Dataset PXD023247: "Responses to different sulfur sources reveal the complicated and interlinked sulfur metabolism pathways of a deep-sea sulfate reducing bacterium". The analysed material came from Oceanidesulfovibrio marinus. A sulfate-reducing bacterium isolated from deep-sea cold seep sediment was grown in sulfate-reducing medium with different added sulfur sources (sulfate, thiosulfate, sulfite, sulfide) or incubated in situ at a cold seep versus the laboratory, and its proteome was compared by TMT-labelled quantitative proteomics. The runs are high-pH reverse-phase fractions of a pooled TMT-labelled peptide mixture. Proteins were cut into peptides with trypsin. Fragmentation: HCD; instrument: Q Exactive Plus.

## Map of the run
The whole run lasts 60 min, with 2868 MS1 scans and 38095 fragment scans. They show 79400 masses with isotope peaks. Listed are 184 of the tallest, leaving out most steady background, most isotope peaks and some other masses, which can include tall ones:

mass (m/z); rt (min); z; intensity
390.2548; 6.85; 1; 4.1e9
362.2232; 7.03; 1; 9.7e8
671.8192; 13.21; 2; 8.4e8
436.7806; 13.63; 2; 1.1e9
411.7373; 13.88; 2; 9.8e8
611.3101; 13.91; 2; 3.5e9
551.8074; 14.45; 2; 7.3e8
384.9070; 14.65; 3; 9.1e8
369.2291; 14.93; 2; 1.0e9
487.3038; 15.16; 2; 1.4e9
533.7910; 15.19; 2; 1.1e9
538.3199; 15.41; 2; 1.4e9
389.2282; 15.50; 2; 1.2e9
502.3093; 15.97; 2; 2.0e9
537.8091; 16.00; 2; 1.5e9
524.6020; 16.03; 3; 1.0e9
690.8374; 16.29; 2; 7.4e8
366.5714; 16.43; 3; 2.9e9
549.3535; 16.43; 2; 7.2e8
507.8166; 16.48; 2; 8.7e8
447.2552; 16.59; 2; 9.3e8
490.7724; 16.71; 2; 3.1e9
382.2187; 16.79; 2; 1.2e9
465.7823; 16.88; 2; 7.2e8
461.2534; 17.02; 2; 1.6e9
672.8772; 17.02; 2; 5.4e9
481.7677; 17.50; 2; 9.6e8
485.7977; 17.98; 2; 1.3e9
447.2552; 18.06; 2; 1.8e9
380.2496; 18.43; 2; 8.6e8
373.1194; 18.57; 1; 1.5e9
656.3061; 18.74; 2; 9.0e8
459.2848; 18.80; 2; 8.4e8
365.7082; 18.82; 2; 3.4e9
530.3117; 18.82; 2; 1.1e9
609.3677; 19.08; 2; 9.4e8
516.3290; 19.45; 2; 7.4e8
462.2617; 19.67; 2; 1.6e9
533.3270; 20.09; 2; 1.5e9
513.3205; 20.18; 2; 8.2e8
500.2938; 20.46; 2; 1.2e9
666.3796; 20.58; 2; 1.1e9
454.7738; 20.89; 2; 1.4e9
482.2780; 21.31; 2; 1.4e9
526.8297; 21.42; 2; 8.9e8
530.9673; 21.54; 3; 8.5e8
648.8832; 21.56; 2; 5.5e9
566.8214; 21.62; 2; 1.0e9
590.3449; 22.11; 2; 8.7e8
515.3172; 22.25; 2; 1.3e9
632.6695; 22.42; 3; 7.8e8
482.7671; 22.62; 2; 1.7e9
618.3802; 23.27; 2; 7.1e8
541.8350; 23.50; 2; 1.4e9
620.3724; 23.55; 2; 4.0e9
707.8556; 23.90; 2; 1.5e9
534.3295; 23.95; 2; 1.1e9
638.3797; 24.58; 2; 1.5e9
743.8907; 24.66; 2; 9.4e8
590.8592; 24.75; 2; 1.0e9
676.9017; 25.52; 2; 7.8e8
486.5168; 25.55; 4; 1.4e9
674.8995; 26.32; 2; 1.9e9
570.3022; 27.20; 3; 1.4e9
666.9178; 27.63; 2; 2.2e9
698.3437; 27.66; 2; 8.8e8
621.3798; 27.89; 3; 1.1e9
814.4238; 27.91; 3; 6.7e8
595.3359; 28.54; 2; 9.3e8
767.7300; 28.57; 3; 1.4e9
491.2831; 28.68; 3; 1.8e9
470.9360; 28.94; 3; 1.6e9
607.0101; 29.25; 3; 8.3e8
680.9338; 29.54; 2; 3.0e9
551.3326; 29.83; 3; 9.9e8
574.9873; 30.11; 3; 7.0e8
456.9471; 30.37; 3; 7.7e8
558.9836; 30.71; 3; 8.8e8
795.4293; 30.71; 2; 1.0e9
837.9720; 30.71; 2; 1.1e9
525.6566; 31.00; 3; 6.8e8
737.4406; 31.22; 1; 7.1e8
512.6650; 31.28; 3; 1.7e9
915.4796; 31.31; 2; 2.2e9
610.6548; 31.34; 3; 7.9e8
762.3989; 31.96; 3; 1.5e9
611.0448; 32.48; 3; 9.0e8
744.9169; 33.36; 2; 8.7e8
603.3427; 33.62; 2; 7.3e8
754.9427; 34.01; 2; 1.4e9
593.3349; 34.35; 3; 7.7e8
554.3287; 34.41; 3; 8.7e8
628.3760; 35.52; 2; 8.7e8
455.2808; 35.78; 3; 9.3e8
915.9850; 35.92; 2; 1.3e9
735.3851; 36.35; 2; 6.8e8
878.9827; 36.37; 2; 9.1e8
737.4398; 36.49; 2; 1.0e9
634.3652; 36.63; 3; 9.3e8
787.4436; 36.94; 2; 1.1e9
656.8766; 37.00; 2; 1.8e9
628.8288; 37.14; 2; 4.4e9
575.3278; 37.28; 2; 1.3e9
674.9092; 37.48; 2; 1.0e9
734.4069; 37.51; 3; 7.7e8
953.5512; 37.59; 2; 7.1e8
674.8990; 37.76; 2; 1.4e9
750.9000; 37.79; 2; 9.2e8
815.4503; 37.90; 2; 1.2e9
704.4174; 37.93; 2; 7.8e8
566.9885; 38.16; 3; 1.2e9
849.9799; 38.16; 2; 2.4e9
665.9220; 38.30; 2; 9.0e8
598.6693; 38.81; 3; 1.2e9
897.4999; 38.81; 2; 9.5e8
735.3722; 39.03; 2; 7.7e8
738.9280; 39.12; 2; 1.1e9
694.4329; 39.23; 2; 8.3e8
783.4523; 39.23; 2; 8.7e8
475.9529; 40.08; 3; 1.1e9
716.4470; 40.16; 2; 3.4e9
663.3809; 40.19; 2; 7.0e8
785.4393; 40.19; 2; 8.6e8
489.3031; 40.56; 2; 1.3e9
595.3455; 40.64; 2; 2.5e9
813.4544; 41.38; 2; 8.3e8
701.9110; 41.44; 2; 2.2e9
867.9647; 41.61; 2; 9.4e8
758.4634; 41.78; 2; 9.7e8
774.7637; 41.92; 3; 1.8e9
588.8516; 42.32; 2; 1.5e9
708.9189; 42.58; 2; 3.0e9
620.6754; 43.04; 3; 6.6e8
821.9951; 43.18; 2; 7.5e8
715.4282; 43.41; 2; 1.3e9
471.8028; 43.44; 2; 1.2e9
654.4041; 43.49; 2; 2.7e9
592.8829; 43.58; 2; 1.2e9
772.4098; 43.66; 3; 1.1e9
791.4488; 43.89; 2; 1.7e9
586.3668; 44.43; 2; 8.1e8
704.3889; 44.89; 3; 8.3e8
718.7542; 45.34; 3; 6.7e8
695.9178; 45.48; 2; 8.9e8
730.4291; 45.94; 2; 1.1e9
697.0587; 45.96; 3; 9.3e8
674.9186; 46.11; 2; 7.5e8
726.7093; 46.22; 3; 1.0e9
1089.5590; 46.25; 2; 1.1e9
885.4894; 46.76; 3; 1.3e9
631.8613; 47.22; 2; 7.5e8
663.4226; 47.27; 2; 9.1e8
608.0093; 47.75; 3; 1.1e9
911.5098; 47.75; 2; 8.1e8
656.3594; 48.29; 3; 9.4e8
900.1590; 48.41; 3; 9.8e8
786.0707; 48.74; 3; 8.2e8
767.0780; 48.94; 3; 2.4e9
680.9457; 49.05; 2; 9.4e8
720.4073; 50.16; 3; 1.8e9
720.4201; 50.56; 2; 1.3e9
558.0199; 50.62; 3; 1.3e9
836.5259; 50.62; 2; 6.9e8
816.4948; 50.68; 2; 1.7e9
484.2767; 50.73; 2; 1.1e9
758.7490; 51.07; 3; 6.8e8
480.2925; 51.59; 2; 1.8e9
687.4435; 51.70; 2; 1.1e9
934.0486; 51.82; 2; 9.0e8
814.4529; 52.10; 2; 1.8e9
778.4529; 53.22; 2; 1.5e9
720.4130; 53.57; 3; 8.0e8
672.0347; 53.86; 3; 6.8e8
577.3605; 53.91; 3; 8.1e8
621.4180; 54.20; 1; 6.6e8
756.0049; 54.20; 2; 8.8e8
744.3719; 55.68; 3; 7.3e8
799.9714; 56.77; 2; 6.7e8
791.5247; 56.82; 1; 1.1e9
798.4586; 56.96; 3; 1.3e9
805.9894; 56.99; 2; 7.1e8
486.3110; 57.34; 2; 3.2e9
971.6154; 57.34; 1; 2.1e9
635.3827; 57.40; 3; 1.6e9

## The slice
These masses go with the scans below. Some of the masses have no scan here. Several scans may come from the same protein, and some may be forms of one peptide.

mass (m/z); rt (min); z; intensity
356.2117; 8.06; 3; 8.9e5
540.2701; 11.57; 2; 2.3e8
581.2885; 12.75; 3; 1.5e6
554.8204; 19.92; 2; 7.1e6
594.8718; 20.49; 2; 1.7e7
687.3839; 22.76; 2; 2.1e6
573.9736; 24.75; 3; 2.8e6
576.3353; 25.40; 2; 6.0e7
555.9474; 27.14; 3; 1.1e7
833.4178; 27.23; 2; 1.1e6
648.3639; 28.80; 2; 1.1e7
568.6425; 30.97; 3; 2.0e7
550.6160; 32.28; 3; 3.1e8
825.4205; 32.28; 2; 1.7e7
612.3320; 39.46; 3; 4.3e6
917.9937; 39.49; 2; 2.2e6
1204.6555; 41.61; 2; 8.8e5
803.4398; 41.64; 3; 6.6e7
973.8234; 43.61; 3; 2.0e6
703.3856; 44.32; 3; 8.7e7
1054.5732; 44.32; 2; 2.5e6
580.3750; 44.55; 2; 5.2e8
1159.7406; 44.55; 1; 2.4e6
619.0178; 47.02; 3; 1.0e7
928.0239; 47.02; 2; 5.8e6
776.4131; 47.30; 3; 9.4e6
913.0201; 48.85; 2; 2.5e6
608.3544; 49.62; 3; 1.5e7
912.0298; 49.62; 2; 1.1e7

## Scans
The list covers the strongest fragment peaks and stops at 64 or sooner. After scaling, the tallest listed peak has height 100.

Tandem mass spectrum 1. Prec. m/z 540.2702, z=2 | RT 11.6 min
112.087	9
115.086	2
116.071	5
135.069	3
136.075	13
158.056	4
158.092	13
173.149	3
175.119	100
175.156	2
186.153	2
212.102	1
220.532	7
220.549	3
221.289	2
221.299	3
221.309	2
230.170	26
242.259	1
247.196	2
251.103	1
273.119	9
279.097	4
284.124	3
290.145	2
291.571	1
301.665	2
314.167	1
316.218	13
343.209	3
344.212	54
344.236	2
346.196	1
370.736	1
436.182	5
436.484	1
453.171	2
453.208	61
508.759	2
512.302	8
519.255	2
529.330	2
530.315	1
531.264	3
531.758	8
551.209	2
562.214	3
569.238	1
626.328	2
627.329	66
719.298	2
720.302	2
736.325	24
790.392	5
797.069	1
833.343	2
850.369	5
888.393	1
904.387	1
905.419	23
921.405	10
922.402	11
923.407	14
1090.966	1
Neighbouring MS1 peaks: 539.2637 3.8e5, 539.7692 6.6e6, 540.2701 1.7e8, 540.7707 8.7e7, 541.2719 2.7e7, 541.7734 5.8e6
Fragment assignments:
112.087 R-17 immonium
136.075 Y immonium
158.092 y1-17
175.119 y1
230.170 cleaved tag
251.103 internal-DY-28
273.119 y2-17
279.097 internal-DY
284.124 internal-PAD
290.145 y2
316.218 a1
344.212 b1
436.182 y3-17
453.208 y3
512.302 b3
531.264 precursor-18(2+)
531.758 precursor-17(2+)
551.209 y4-17
562.214 internal-PADYD
627.329 b4
719.298 y6-17
736.325 y6
790.392 b5
888.393 b6-17
905.419 b6
Top candidate: (+229.16)-NPADYDR, probability 75%

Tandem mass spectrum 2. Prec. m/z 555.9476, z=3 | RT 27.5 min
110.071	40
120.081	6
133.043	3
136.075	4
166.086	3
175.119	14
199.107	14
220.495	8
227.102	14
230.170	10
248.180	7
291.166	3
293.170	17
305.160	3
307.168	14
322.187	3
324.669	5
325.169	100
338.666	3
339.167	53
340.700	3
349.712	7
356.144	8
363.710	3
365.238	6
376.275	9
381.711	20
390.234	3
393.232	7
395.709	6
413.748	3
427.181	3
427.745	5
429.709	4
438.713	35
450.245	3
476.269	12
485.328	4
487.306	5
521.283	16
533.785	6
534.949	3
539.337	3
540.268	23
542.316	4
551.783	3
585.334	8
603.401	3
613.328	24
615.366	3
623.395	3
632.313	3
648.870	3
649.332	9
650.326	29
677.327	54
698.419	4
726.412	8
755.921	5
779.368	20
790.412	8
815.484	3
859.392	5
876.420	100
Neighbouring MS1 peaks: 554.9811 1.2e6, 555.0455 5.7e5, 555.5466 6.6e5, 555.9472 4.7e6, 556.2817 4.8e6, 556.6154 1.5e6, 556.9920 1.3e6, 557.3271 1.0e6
Fragment assignments:
110.071 H immonium
120.081 F immonium
136.075 Y immonium
175.119 y1
199.107 internal-PE-28
227.102 internal-PE
230.170 cleaved tag
305.160 y2-17
322.187 y2
339.167 b3(2+)
356.144 internal-PEE
365.238 a1
393.232 b1
395.709 b4(2+)
427.181 internal-PEEA
429.709 y7-18(2+)
438.713 y7(2+)
450.245 y3
476.269 b2-64
521.283 y4
540.268 b2
613.328 b3-64
632.313 y5-18
649.332 a3
650.326 y5
677.327 b3
726.412 b4-64
779.368 y6
790.412 b4
859.392 y7-17
876.420 y7
Top candidate: (+229.16)-YM(+15.99)HLPEEAQFR, probability 99%

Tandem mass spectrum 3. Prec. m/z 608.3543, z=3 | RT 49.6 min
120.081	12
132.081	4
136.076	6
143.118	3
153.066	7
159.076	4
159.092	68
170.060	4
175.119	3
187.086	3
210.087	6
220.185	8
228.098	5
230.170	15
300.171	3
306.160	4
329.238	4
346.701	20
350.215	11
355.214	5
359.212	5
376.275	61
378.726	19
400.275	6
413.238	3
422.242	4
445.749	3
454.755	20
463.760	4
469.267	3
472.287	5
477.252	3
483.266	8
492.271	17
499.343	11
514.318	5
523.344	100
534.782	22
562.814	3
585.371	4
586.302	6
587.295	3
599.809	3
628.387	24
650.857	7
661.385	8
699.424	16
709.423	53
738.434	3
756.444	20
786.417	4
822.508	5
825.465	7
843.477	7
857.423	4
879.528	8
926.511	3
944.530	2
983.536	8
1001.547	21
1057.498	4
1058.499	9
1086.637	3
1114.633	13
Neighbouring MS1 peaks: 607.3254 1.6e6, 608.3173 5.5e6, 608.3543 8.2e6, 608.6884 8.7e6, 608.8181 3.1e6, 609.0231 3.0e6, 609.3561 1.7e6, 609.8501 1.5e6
Fragment assignments:
120.081 F immonium
159.076 internal-TG
159.092 W immonium
230.170 cleaved tag
300.171 internal-LW
329.238 b1
346.701 y3-17(2+)
355.214 y3(2+)
376.275 y1
400.275 b2
499.343 b3
523.344 y2
562.814 y8(2+)
628.387 b4
699.424 b5
709.423 y3
738.434 b6-18
756.444 b6
822.508 y4
825.465 b7-18
843.477 b7
879.528 y5
926.511 b8-18
944.530 b8
983.536 b9-18
1001.547 b9
1086.637 a10
1114.633 b10
Top candidate: (+229.16)-VAVEAGSTGLWFK(+229.16), probability 99%

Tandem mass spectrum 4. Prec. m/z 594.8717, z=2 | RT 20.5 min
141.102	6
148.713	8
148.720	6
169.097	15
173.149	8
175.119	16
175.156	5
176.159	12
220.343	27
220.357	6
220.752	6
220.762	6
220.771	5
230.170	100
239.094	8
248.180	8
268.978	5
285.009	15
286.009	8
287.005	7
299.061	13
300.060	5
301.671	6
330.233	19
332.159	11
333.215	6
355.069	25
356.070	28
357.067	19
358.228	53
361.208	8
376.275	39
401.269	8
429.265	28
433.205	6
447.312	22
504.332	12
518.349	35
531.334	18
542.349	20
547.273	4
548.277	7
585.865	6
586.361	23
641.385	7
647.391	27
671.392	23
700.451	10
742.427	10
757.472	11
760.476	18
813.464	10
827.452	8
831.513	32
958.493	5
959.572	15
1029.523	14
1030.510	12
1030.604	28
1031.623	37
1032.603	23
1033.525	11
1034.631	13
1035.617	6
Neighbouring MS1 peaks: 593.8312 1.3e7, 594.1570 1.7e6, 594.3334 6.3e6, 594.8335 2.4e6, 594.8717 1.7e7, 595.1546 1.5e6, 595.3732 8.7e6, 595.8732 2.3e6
Fragment assignments:
230.170 cleaved tag
330.233 a1
358.228 b1
376.275 y1
401.269 a2
429.265 b2
447.312 y2
518.349 y3
542.349 b3
585.865 precursor-18(2+)
586.361 precursor-17(2+)
647.391 y4
671.392 b4
742.427 b5
760.476 y5
813.464 b6
831.513 y6
Top candidate: (+229.16)-QALEAAK(+229.16), probability 99%

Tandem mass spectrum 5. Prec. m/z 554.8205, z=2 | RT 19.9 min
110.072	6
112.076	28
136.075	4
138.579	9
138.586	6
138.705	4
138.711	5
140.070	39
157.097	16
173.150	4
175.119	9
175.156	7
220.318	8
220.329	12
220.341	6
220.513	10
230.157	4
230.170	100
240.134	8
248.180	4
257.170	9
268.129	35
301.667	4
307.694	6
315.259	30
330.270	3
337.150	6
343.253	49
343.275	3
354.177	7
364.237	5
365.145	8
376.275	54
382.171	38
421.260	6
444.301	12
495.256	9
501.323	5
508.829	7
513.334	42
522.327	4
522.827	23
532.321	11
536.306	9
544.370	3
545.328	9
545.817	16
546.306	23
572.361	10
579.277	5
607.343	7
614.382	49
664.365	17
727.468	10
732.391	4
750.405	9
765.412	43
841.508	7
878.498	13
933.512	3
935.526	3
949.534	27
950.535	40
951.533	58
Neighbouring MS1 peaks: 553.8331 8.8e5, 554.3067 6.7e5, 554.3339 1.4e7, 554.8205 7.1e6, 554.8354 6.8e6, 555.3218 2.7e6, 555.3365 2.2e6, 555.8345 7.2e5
Fragment assignments:
110.072 H immonium
112.076 a1
140.070 b1
230.170 cleaved tag
240.134 a2
268.129 b2
354.177 a3
364.237 y4(2+)
365.145 b3-17
376.275 y1
382.171 b3
421.260 y5(2+)
495.256 b4
513.334 y2
545.817 precursor-18(2+)
546.306 precursor-17(2+)
579.277 b5-17
614.382 y3
727.468 y4
841.508 y5
Top candidate: (+42.01)-PQNLTHK(+229.16), probability 99%

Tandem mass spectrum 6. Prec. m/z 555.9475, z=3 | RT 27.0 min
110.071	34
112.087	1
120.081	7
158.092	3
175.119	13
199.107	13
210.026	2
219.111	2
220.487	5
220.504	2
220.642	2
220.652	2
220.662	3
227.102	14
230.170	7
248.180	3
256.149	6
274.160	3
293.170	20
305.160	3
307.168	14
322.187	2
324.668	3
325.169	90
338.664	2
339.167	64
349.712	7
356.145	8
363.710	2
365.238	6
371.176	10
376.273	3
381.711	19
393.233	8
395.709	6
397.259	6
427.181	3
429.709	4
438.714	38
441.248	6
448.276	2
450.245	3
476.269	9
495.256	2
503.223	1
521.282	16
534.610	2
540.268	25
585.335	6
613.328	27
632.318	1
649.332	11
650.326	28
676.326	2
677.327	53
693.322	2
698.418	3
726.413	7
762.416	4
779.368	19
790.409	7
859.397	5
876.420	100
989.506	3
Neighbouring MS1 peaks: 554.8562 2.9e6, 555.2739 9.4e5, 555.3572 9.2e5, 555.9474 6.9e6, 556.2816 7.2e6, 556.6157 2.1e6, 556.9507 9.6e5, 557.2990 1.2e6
The same precursor as scan 2. The peaks in common include scan 2's y1, y2, y3, y4, y5, y6, y7 and y7(2+).
Fragment assignments:
110.071 H immonium
112.087 R-17 immonium
120.081 F immonium
158.092 y1-17
175.119 y1
199.107 internal-PE-28
227.102 internal-PE
230.170 cleaved tag
305.160 y2-17
322.187 y2
339.167 b3(2+)
356.145 internal-PEE
365.238 a1
393.233 b1
395.709 b4(2+)
427.181 internal-PEEA
429.709 y7-18(2+)
438.714 y7(2+)
450.245 y3
476.269 b2-64
495.256 y8(2+)
521.282 y4
534.610 precursor-64(3+)
540.268 b2
613.328 b3-64
632.318 y5-18
649.332 a3
650.326 y5
677.327 b3
726.413 b4-64
762.416 a4
779.368 y6
790.409 b4
859.397 y7-17
876.420 y7
989.506 y8
Top candidate: (+229.16)-YM(+15.99)HLPEEAQFR, probability 99%

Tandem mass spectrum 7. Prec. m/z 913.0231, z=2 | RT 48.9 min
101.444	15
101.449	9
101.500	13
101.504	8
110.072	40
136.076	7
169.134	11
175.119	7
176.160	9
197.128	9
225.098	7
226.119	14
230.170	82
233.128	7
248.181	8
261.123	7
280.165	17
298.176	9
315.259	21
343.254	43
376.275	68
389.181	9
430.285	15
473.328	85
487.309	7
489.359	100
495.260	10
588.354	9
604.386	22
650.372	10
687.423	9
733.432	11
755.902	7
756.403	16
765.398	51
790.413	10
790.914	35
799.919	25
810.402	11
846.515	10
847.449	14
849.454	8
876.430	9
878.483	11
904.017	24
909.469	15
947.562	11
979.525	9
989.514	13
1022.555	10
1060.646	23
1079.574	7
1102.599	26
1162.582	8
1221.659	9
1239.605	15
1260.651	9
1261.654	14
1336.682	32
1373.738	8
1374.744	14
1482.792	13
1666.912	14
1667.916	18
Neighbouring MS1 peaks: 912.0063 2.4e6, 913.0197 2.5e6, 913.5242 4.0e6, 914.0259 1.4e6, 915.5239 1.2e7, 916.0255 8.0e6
Fragment assignments:
136.076 Y immonium
230.170 cleaved tag
315.259 a1
343.254 b1
376.275 y1
430.285 b2
487.309 b3
489.359 y2
604.386 y3
650.372 b4
733.432 y4
765.398 b5
846.515 y5
878.483 b6
904.017 precursor-18(2+)
947.562 y6
979.525 b7
1060.646 y7
1221.659 b9
1336.682 b10
1482.792 y11
Top candidate: (+229.16)-LSGYDLTLEDIK(+229.16), probability 99%

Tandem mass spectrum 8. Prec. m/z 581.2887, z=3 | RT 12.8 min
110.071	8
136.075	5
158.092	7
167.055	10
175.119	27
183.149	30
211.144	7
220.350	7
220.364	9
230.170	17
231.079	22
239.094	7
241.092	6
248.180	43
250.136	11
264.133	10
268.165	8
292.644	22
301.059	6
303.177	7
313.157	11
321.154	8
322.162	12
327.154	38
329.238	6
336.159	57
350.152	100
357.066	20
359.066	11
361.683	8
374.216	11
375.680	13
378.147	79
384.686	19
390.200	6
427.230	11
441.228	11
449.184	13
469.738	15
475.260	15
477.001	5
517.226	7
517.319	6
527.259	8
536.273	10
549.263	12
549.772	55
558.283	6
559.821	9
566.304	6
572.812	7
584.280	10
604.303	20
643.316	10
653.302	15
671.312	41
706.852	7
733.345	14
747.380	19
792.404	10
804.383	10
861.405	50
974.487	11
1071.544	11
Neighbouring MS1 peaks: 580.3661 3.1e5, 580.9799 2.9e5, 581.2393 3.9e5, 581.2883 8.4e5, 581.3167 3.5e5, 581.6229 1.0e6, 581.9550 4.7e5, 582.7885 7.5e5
Fragment assignments:
110.071 H immonium
158.092 y1-17
175.119 y1
183.149 internal-PL-28
211.144 internal-PL
230.170 cleaved tag
264.133 b2(2+)
268.165 internal-PLG
292.644 b3(2+)
303.177 y3
327.154 b4-18(2+)
336.159 b4(2+)
374.216 y4
375.680 b5-18(2+)
384.686 b5(2+)
390.200 b1
441.228 b6(2+)
469.738 b7(2+)
475.260 y5
527.259 b2
536.273 y11(2+)
584.280 b3
604.303 y6
643.316 a4
653.302 b4-18
671.312 b4
733.345 y7
804.383 y8
861.405 y9
974.487 y10
1071.544 y11
Top candidate: (+229.16)-C(+57.02)HGSPLGAEETAGAR, probability 99%

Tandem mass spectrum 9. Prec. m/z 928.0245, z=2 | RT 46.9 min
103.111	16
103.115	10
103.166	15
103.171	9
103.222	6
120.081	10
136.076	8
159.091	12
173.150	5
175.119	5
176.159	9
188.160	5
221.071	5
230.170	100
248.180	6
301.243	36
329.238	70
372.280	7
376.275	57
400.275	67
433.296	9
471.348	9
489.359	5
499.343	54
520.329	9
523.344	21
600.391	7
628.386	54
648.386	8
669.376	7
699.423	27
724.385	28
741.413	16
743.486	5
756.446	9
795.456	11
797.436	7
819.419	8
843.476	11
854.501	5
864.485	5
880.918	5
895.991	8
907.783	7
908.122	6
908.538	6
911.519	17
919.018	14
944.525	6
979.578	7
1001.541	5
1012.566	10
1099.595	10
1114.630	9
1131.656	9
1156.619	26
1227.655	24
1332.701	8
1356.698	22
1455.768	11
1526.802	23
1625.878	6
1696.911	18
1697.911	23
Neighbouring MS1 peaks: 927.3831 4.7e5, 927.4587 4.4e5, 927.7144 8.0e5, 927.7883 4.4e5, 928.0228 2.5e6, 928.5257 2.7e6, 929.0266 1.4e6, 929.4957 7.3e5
Relative to scan 3, this peptide measures about 31.99 Da heavier. Recurring here: that scan's b5, b6, b7, b8, b9, b10, y1 and y2. Moved by the same mass: scan 3's y3 to 741.413, y4 to 854.501, y5 to 911.519.
Fragment assignments:
120.081 F immonium
159.091 W immonium
230.170 cleaved tag
301.243 a1
329.238 b1
372.280 a2
376.275 y1
400.275 b2
471.348 a3
499.343 b3
523.344 y2
600.391 a4
628.386 b4
699.423 b5
724.385 y3-17
741.413 y3
756.446 b6
843.476 b7
854.501 y4
911.519 y5
919.018 precursor-18(2+)
944.525 b8
1001.541 b9
1012.566 y6
1099.595 y7
1114.630 b10
1156.619 y8
1227.655 y9
1332.701 b11
1356.698 y10
1455.768 y11
1526.802 y12
Top candidate: (+229.16)-VAVEAGSTGLW(+31.99)FK(+229.16), probability 90%

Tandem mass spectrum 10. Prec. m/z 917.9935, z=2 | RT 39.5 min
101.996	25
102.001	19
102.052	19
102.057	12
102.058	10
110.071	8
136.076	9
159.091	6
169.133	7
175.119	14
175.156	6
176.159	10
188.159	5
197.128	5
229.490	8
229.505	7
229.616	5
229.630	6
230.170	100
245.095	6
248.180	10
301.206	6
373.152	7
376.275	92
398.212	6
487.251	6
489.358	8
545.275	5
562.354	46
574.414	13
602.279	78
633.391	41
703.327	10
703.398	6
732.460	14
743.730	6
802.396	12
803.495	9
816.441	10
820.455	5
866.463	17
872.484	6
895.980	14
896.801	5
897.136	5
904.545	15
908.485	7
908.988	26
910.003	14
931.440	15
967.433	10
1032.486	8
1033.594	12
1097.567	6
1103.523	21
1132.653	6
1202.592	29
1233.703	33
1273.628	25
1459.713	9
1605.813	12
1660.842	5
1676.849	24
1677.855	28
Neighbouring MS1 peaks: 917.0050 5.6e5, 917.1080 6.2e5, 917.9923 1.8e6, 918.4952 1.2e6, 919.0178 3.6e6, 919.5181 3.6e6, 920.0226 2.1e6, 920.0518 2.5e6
Fragment assignments:
159.091 W immonium
230.170 cleaved tag
376.275 y1
487.251 b2
562.354 y2
602.279 b3
633.391 y3
703.327 b4
732.460 y4
802.396 b5
803.495 y5
904.545 y6
908.988 precursor-18(2+)
931.440 b6
1032.486 b7
1033.594 y7
1103.523 b8
1132.653 y8
1202.592 b9
1233.703 y9
1273.628 b10
1459.713 b11
Top candidate: (+229.16)-PC(+57.02)DTVETAVAWK(+229.16), probability 99%

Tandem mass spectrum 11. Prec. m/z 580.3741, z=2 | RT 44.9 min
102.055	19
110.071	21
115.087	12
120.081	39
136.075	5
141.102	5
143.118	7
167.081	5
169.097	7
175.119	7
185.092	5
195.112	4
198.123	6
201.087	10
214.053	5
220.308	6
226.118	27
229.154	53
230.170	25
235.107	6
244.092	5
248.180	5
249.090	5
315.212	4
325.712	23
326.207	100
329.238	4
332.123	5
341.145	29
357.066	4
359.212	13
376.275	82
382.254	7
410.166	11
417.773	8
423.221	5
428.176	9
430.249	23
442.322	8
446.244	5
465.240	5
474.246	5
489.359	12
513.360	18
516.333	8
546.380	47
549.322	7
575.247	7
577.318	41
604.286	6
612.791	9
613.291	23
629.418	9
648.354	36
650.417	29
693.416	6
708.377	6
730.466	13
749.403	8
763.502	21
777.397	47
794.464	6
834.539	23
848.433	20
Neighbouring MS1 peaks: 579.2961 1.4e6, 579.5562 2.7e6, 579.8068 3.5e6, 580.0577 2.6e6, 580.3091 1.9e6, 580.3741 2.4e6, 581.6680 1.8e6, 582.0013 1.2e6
Fragment assignments:
110.071 H immonium
229.154 y2
230.170 cleaved tag
325.712 b4(2+)
326.207 y3
329.238 b1
382.254 b5(2+)
417.773 b6(2+)
442.322 b2
513.360 b3
650.417 b4
763.502 b5
834.539 b6
Top candidate: (+229.16)-VIAHIAPPI, probability 99%
Likely interfering peptide: (+229.16)-EAFAEAPQDSFVTM(+15.99)GIK(+229.16) (4+), giving y1 376.275, b2 430.249, y2 489.359, y3 546.380, b3 577.318, b4 648.354, y4 693.416, b5 777.397, y5 794.464, b6 848.433

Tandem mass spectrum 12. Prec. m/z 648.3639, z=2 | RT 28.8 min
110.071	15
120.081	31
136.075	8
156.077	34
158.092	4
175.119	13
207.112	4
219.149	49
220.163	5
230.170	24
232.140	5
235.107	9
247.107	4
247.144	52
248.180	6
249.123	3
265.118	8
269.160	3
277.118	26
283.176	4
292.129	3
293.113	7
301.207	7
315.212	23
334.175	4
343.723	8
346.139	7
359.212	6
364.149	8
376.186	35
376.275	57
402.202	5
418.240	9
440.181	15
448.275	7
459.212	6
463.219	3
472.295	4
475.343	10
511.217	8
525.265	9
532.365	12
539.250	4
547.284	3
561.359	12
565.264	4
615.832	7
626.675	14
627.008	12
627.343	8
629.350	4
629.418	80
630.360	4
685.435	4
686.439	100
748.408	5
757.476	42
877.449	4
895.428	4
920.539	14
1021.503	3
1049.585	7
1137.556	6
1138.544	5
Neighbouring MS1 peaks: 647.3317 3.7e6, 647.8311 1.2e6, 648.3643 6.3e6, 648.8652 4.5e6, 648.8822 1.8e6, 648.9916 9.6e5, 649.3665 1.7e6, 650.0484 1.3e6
Fragment assignments:
120.081 F immonium
136.075 Y immonium
207.112 internal-YA-28
219.149 a2
230.170 cleaved tag
235.107 internal-YA
247.144 b2
249.123 internal-FE-28
265.118 internal-EY-28
277.118 internal-FE
292.129 internal-YAG
293.113 internal-EY
343.723 y5(2+)
346.139 internal-EYA-18
364.149 internal-EYA
376.186 b3
376.275 y1
440.181 internal-FEY
475.343 y2
511.217 internal-FEYA
532.365 y3
539.250 b4
629.418 y4
686.439 y5
757.476 y6
920.539 y7
1049.585 y8
Top candidate: VFEYAGPGVK(+229.16), probability 99%

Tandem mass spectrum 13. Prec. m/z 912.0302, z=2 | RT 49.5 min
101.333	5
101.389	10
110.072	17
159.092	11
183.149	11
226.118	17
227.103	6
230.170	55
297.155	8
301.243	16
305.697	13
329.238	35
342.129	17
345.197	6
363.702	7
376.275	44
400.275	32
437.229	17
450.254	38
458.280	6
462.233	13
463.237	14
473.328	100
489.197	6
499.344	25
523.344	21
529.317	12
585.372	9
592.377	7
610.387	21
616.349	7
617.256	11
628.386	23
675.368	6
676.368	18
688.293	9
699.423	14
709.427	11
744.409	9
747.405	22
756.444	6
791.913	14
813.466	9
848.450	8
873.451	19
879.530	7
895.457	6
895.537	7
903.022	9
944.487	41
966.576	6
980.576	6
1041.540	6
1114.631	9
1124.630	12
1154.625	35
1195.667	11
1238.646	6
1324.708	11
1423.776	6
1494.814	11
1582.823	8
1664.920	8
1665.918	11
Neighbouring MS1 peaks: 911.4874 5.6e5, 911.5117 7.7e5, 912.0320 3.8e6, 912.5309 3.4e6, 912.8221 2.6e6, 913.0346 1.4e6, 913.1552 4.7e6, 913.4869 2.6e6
The same neutral mass as scan 3, at another charge and at about the same time. The peaks in common include that scan's b4, b5, b6, b10, y1, y2, y3 and y5.
Fragment assignments:
159.092 W immonium
230.170 cleaved tag
301.243 a1
329.238 b1
376.275 y1
400.275 b2
499.344 b3
523.344 y2
628.386 b4
699.423 b5
709.427 y3
756.444 b6
879.530 y5
903.022 precursor-18(2+)
980.576 y6
1114.631 b10
1124.630 y8
1195.667 y9
1324.708 y10
1423.776 y11
1494.814 y12
Top candidate: (+229.16)-VAVEAGSTGLWFK(+229.16), probability 99%
Likely interfering peptide: (+229.16)-DLASQEAPIPEDFQAWVHPK(+229.16) (3+), giving b2 458.280, y2 473.328, b3 529.317, y3 610.387, b4 616.349, b5 744.409, b6 873.451, y5 895.537, b7 944.487, y6 966.576, b8 1041.540, b9 1154.625, y11 1582.823

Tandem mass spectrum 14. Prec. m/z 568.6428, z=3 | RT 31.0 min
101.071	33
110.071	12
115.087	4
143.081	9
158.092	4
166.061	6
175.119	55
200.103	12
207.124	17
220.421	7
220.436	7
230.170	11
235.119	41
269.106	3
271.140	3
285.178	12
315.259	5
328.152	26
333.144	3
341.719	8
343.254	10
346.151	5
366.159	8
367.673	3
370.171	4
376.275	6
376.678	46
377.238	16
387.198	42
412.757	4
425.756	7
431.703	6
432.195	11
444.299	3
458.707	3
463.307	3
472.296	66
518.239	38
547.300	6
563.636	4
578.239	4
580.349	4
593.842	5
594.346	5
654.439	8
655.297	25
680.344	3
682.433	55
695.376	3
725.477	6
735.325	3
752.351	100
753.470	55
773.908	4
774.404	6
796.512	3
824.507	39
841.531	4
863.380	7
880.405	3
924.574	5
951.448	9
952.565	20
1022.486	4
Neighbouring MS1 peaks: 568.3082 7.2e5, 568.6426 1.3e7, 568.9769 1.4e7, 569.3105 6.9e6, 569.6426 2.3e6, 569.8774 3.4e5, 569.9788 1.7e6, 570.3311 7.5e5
Fragment assignments:
101.071 Q immonium
110.071 H immonium
115.087 internal-AA-28
143.081 internal-AA
158.092 y1-17
175.119 y1
200.103 internal-AQ
207.124 internal-PH-28
230.170 cleaved tag
235.119 internal-PH
269.106 internal-HM
271.140 internal-AAQ
315.259 a1
328.152 y5(2+)
343.254 b1
366.159 internal-PHM
367.673 y6-18(2+)
370.171 y3-17
376.678 y6(2+)
387.198 y3
431.703 y7-18(2+)
432.195 y7-17(2+)
444.299 a2
472.296 b2
518.239 y4
578.239 internal-PHMPD
593.842 b9(2+)
594.346 b9(2+) 13C
654.439 a4
655.297 y5
682.433 b4
725.477 a5
735.325 y6-17
752.351 y6
753.470 b5
796.512 a6
824.507 b6
863.380 y7-17
880.405 y7
924.574 a7
951.448 y8
952.565 b7
1022.486 y9
Top candidate: (+229.16)-LEPLAAQPHMPDR, probability 99%

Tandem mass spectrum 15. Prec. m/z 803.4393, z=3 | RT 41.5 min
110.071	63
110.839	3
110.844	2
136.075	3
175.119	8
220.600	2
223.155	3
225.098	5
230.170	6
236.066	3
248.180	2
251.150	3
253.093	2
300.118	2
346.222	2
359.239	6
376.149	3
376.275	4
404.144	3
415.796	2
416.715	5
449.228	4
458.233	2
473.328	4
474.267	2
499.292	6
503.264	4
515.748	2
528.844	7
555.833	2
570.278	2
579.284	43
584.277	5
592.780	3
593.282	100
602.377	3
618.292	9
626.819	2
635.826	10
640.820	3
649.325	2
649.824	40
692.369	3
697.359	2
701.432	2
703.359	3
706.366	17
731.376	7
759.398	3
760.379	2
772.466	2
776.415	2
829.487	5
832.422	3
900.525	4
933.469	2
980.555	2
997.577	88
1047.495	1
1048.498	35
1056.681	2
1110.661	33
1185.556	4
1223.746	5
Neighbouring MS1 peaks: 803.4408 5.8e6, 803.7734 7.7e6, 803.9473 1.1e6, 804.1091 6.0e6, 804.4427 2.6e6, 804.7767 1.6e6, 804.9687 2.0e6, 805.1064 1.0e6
Fragment assignments:
110.071 H immonium
175.119 y1
223.155 internal-HI-28
225.098 internal-DH-28
230.170 cleaved tag
251.150 internal-HI
253.093 internal-DH
359.239 y3
499.292 y10(2+)
503.264 b3
555.833 y11(2+)
584.277 b9-18(2+)
593.282 b9(2+)
618.292 b4
640.820 b10-18(2+)
649.824 b10(2+)
697.359 b11-18(2+)
701.432 y6
706.366 b11(2+)
731.376 b5
772.466 y7
829.487 y8
832.422 b6
900.525 y9
933.469 b7
980.555 y10-17
997.577 y10
1048.498 b8
1110.661 y11
1185.556 b9
1223.746 y12
Top candidate: (+229.16)-TGDDITTDHILPAGAQITALR, probability 99%

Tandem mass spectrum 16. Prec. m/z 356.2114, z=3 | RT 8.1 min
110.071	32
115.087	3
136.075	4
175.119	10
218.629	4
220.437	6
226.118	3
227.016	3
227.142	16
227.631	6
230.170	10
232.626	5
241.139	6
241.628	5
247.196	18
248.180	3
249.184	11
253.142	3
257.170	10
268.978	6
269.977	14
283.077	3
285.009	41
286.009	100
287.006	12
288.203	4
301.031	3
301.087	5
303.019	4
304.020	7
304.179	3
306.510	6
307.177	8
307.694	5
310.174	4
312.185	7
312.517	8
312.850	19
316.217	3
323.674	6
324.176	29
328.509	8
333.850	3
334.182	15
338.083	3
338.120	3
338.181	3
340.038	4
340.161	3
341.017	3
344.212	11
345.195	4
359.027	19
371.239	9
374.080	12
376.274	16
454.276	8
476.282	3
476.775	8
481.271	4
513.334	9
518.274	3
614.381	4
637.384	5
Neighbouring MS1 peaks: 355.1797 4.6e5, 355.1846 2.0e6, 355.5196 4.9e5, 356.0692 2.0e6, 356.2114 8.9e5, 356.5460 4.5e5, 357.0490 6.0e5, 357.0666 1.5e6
Fragment assignments:
110.071 H immonium
226.118 b2
230.170 cleaved tag
257.170 y2(2+)
307.694 y3(2+)
340.161 b3
376.274 y1
476.282 y6-18(2+)
476.775 y6-17(2+)
513.334 y2
614.381 y3
Top candidate: PQNLTHK(+229.16), probability 45%

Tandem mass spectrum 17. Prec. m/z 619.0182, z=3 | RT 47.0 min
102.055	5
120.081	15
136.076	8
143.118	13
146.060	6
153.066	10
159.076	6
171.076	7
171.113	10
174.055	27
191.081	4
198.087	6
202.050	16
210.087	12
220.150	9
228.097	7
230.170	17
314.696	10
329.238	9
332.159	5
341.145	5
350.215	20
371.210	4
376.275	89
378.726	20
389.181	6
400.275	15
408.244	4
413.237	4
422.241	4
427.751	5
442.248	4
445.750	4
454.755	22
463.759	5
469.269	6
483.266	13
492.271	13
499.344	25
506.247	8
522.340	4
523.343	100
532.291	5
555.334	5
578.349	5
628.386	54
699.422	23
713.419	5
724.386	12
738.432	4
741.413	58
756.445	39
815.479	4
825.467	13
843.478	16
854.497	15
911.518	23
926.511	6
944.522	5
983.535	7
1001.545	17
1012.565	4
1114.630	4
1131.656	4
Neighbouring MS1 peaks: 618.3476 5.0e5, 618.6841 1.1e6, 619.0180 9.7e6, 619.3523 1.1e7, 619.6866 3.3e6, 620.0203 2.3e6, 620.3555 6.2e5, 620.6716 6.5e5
Same neutral mass as scan 9, in a different charge state and at about the same time. The peaks in common include scan 9's b9, b10, y1, y2, y3, y4, y5 and y6.
Fragment assignments:
102.055 E immonium
120.081 F immonium
143.118 internal-AV-28
159.076 internal-TG
171.113 internal-AV
230.170 cleaved tag
329.238 b1
332.159 internal-LW(+31.99)
371.210 y3(2+)
376.275 y1
389.181 internal-GLW(+31.99)
400.275 b2
427.751 y4(2+)
499.344 b3
523.343 y2
628.386 b4
699.422 b5
724.386 y3-17
738.432 b6-18
741.413 y3
756.445 b6
815.479 a7
825.467 b7-18
843.478 b7
854.497 y4
911.518 y5
926.511 b8-18
944.522 b8
983.535 b9-18
1001.545 b9
1012.565 y6
1114.630 b10
Top candidate: (+229.16)-VAVEAGSTGLW(+31.99)FK(+229.16), probability 90%

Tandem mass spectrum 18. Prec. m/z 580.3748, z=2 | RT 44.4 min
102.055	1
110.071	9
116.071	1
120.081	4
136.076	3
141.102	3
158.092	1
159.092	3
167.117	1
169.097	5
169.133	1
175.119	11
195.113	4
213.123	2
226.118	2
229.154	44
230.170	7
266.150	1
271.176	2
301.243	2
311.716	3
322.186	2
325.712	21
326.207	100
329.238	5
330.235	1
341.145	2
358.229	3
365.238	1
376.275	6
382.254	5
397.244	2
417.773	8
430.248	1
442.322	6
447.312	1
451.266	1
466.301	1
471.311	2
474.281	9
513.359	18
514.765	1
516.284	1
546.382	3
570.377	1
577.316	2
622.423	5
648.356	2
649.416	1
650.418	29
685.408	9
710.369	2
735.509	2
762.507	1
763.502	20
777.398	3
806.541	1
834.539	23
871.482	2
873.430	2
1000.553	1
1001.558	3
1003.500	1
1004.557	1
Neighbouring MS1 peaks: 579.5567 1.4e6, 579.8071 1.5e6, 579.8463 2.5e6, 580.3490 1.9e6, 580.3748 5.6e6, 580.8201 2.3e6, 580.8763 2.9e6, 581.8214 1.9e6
The same precursor as scan 11. Shared peaks include scan 11's b4, b4(2+), b5, b5(2+), b6, b6(2+), y2 and y3.
Fragment assignments:
110.071 H immonium
141.102 internal-AP-28
167.117 internal-PP-28
169.097 internal-AP
195.113 internal-PP
229.154 y2
230.170 cleaved tag
266.150 internal-APP
301.243 a1
322.186 internal-IAH
325.712 b4(2+)
326.207 y3
329.238 b1
382.254 b5(2+)
397.244 y4
417.773 b6(2+)
442.322 b2
466.301 b7(2+)
513.359 b3
622.423 a4
650.418 b4
735.509 a5
763.502 b5
806.541 a6
834.539 b6
Top candidate: (+229.16)-VIAHIAPPI, probability 98%
Likely interfering peptide: (+229.16)-EAFAEAPQDSFVTM(+15.99)GIK(+229.16) (4+), giving y1 376.275, b2 430.248, y3 546.382, b3 577.316, b4 648.356, b5 777.398

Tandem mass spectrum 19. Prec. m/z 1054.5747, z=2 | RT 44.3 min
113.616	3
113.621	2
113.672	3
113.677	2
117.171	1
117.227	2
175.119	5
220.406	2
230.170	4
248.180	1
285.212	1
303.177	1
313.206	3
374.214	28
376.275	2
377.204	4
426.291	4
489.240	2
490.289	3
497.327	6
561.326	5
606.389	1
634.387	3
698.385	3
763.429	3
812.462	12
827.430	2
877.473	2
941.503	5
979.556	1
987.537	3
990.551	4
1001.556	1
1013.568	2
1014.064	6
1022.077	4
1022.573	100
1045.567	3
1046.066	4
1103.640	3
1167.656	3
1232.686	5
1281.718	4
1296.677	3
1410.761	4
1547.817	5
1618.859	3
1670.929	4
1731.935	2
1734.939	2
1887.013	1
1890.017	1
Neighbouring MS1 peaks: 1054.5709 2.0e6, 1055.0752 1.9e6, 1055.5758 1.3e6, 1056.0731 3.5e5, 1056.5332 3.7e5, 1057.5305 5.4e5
Fragment assignments:
175.119 y1
230.170 cleaved tag
303.177 y3
374.214 y4
377.204 b1
426.291 b2-64
489.240 y5
490.289 b2
497.327 b3-64
561.326 b3
634.387 b4-64
698.385 b4
763.429 b5-64
812.462 y8
827.430 b5
877.473 b6-64
941.503 y9
990.551 b7-64
1022.573 precursor-64(2+)
1045.567 precursor-18(2+)
1046.066 precursor-17(2+)
1103.640 b8-64
1232.686 b9-64
1281.718 y12
1296.677 b9
1410.761 y13
1547.817 y14
1618.859 y15
1670.929 b13-64
1731.935 y16
1734.939 b13
Top candidate: (+229.16)-M(+15.99)LAHENLIEPLLDAGAR, probability 99%

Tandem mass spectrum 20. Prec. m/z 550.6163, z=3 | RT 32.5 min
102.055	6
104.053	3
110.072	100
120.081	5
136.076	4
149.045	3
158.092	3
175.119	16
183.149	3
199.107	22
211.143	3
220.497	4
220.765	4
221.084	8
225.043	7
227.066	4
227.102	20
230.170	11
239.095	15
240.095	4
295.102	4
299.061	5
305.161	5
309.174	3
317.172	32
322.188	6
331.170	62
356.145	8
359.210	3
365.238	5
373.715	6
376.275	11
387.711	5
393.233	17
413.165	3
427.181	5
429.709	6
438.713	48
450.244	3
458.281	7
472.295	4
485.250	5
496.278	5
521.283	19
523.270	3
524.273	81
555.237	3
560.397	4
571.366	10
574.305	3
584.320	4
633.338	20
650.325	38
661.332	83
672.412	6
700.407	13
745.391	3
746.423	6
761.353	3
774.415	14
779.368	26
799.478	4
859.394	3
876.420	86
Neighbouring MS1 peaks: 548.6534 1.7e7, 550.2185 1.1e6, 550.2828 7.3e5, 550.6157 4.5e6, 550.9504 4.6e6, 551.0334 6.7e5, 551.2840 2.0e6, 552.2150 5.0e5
Compared with scan 6, this peptide measures about 15.99 Da lighter. The peaks in common include that scan's y1, y2, y3, y4, y5, y6, y7 and y7(2+). Shifted by that mass, divided by the ion's charge: that scan's b2 to 524.273, b3 to 661.332, b3(2+) to 331.170, b4 to 774.415, b4(2+) to 387.711.
Fragment assignments:
102.055 E immonium
104.053 M immonium
110.072 H immonium
120.081 F immonium
136.076 Y immonium
158.092 y1-17
175.119 y1
183.149 internal-LP-28
199.107 internal-PE-28
211.143 internal-LP
227.102 internal-PE
230.170 cleaved tag
305.161 y2-17
322.188 y2
331.170 b3(2+)
356.145 internal-PEE
365.238 a1
387.711 b4(2+)
393.233 b1
427.181 internal-PEEA
429.709 y7-18(2+)
438.713 y7(2+)
450.244 y3
496.278 a2
521.283 y4
524.273 b2
555.237 internal-PEEAQ
633.338 a3
650.325 y5
661.332 b3
746.423 a4
761.353 y6-18
774.415 b4
779.368 y6
859.394 y7-17
876.420 y7
Top candidate: (+229.16)-YMHLPEEAQFR, probability 99%

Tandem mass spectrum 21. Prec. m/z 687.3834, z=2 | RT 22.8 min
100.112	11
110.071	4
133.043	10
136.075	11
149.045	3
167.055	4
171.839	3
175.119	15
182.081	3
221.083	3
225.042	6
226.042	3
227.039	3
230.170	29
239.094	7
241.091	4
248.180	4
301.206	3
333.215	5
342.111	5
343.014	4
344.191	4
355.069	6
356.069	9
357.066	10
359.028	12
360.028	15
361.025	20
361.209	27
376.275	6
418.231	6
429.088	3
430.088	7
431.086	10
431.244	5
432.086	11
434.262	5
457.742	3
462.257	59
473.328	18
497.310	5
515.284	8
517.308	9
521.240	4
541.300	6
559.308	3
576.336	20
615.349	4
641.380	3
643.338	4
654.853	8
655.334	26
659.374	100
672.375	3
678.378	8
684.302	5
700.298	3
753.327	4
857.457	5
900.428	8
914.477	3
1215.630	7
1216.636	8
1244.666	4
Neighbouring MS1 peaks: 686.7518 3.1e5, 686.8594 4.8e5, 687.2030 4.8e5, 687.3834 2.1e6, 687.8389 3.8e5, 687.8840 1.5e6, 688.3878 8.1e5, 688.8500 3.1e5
Fragment assignments:
175.119 y1
230.170 cleaved tag
344.191 y3-17
431.244 b3
517.308 y5
641.380 b5
678.378 precursor-18(2+)
857.457 b7
914.477 b8
Top candidate: (+229.16)-GGSPISEGVSVR, probability 75%

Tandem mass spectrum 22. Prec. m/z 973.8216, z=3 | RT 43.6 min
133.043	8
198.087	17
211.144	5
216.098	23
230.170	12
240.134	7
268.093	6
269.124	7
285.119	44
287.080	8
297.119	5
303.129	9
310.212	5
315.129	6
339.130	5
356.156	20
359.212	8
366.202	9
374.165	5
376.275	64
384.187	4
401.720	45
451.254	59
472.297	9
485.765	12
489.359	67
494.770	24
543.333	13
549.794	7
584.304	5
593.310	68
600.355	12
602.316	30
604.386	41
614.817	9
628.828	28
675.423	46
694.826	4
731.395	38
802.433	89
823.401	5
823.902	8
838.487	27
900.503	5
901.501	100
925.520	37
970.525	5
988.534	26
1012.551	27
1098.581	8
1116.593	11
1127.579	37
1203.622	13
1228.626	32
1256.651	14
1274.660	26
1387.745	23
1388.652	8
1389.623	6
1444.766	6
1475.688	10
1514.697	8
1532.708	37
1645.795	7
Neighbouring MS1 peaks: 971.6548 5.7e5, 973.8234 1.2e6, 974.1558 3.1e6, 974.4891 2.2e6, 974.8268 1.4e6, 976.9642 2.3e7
Fragment assignments:
133.043 C(cam) immonium
198.087 internal-SQ-18
216.098 internal-SQ
230.170 cleaved tag
285.119 internal-SQS-18
303.129 internal-SQS
359.212 b1
374.165 internal-SQSA
376.275 y1
472.297 b2
489.359 y2
543.333 b3
600.355 b4
604.386 y3
614.817 y9(2+)
675.423 y4
694.826 y10(2+)
731.395 b5
802.433 b6
823.401 y13(2+)
823.902 y13(2+) 13C
838.487 y5
901.501 b7
925.520 y6
970.525 b8-18
988.534 b8
1012.551 y7
1098.581 b9-18
1116.593 b9
1127.579 y8
1203.622 b10
1228.626 y9
1256.651 b11-18
1274.660 b11
1387.745 b12
1388.652 y10
1444.766 b13
1475.688 y11
1514.697 y12-18
1532.708 y12
1645.795 y13
Top candidate: (+229.16)-ELAGMAVSQSAIGSC(+57.02)TN(+0.98)SSYADLK(+229.16), probability 99%

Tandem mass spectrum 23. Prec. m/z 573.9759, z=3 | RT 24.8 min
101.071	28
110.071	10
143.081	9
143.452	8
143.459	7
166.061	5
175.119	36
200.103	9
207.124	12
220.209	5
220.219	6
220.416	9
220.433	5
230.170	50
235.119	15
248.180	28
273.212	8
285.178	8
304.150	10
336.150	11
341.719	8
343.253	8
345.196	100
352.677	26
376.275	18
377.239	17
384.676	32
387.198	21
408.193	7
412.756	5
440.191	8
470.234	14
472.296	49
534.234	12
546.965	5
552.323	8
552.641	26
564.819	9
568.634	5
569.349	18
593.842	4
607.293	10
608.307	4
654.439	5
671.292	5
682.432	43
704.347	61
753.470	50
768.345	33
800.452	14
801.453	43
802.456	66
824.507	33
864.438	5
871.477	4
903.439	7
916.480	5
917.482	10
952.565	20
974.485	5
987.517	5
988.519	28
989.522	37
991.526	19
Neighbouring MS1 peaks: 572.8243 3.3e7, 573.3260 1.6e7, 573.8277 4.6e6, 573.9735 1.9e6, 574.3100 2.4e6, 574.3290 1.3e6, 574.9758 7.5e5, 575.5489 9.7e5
Against scan 14, this peptide measures about 16.00 Da heavier. Shared peaks include that scan's b2, b4, b5, b6, b7, b9(2+), y1 and y3. Shifted by that mass, divided by the ion's charge: scan 14's y4 to 534.234, y5 to 671.292, y5(2+) to 336.150, y6 to 768.345, y6(2+) to 384.676.
Fragment assignments:
101.071 Q immonium
110.071 H immonium
175.119 y1
230.170 cleaved tag
304.150 y5-64(2+)
336.150 y5(2+)
343.253 b1
352.677 y6-64(2+)
384.676 y6(2+)
387.198 y3
440.191 y7-17(2+)
470.234 y4-64
472.296 b2
534.234 y4
552.641 precursor-64(3+)
569.349 b3
593.842 b9(2+)
607.293 y5-64
654.439 a4
671.292 y5
682.432 b4
704.347 y6-64
753.470 b5
768.345 y6
824.507 b6
903.439 y8-64
952.565 b7
974.485 y9-64
Top candidate: (+229.16)-LEPLAAQPHM(+15.99)PDR, probability 99%

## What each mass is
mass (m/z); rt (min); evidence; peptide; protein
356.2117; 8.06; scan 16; PQNLTHK(+229.16) (only a guess); Aconitate hydratase A (A0ABX6NHU3), if the peptide is right
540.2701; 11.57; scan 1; (+229.16)-NPADYDR (uncertain); Aconitate hydratase A (A0ABX6NHU3), if the peptide is right
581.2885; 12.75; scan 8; (+229.16)-C(+57.02)HGSPLGAEETAGAR; tkt
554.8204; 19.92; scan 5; (+42.01)-PQNLTHK(+229.16); Aconitate hydratase A (A0ABX6NHU3)
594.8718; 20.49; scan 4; (+229.16)-QALEAAK(+229.16); tkt
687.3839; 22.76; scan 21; (+229.16)-GGSPISEGVSVR (uncertain); Aconitate hydratase A (A0ABX6NHU3), if the peptide is right
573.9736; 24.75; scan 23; (+229.16)-LEPLAAQPHM(+15.99)PDR; Aconitate hydratase A (A0ABX6NHU3)
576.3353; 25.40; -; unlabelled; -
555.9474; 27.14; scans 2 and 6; (+229.16)-YM(+15.99)HLPEEAQFR; Cupin domain-containing protein (A0ABX6NII9)
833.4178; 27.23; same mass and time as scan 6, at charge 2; (+229.16)-YM(+15.99)HLPEEAQFR; Cupin domain-containing protein (A0ABX6NII9)
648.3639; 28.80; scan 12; VFEYAGPGVK(+229.16); Aconitate hydratase A (A0ABX6NHU3)
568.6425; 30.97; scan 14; (+229.16)-LEPLAAQPHMPDR; Aconitate hydratase A (A0ABX6NHU3)
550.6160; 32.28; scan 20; (+229.16)-YMHLPEEAQFR; Cupin domain-containing protein (A0ABX6NII9)
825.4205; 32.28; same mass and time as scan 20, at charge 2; (+229.16)-YMHLPEEAQFR; Cupin domain-containing protein (A0ABX6NII9)
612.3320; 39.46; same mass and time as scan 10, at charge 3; (+229.16)-PC(+57.02)DTVETAVAWK(+229.16); tkt
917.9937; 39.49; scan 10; (+229.16)-PC(+57.02)DTVETAVAWK(+229.16); tkt
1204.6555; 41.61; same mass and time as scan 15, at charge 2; (+229.16)-TGDDITTDHILPAGAQITALR; Aconitate hydratase A (A0ABX6NHU3)
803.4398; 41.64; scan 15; (+229.16)-TGDDITTDHILPAGAQITALR; Aconitate hydratase A (A0ABX6NHU3)
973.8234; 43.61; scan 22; (+229.16)-ELAGMAVSQSAIGSC(+57.02)TN(+0.98)SSYADLK(+229.16); Aconitate hydratase A (A0ABX6NHU3)
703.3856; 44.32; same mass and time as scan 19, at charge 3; (+229.16)-M(+15.99)LAHENLIEPLLDAGAR; Aconitate hydratase A (A0ABX6NHU3)
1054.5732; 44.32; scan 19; (+229.16)-M(+15.99)LAHENLIEPLLDAGAR; Aconitate hydratase A (A0ABX6NHU3)
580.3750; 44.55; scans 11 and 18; (+229.16)-VIAHIAPPI; Cupin domain-containing protein (A0ABX6NII9)
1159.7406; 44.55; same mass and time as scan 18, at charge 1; (+229.16)-VIAHIAPPI; Cupin domain-containing protein (A0ABX6NII9)
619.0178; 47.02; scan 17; (+229.16)-VAVEAGSTGLW(+31.99)FK(+229.16); tkt
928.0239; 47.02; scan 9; (+229.16)-VAVEAGSTGLW(+31.99)FK(+229.16); tkt
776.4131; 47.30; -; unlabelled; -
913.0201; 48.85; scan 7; (+229.16)-LSGYDLTLEDIK(+229.16); tkt
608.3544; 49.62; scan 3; (+229.16)-VAVEAGSTGLWFK(+229.16); tkt
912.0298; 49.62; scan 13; (+229.16)-VAVEAGSTGLWFK(+229.16); tkt

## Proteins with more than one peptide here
- Scans 2, 6, 11, 18 and 20: 2 peptides of Cupin domain-containing protein (E8L03_16745, A0ABX6NII9). These scans cover residues 3-13 and 97-105 of its 105 residues.
- Scans 3, 4, 7, 8, 9, 10, 13 and 17: 5 peptides of Transketolase (tkt, A0ABX6NI42). These scans cover residues 80-91, 229-235, 263-277, 497-508 and 614-626 of its 670 residues.
- Scans 5, 12, 14, 15, 19, 22 and 23: 6 peptides of Aconitate hydratase A (E8L03_09675, A0ABX6NHU3). These scans cover residues 2-8, 193-202, 267-279, 285-308, 337-353 and 476-496 of its 649 residues. Scans 1, 16 and 21 may belong here too.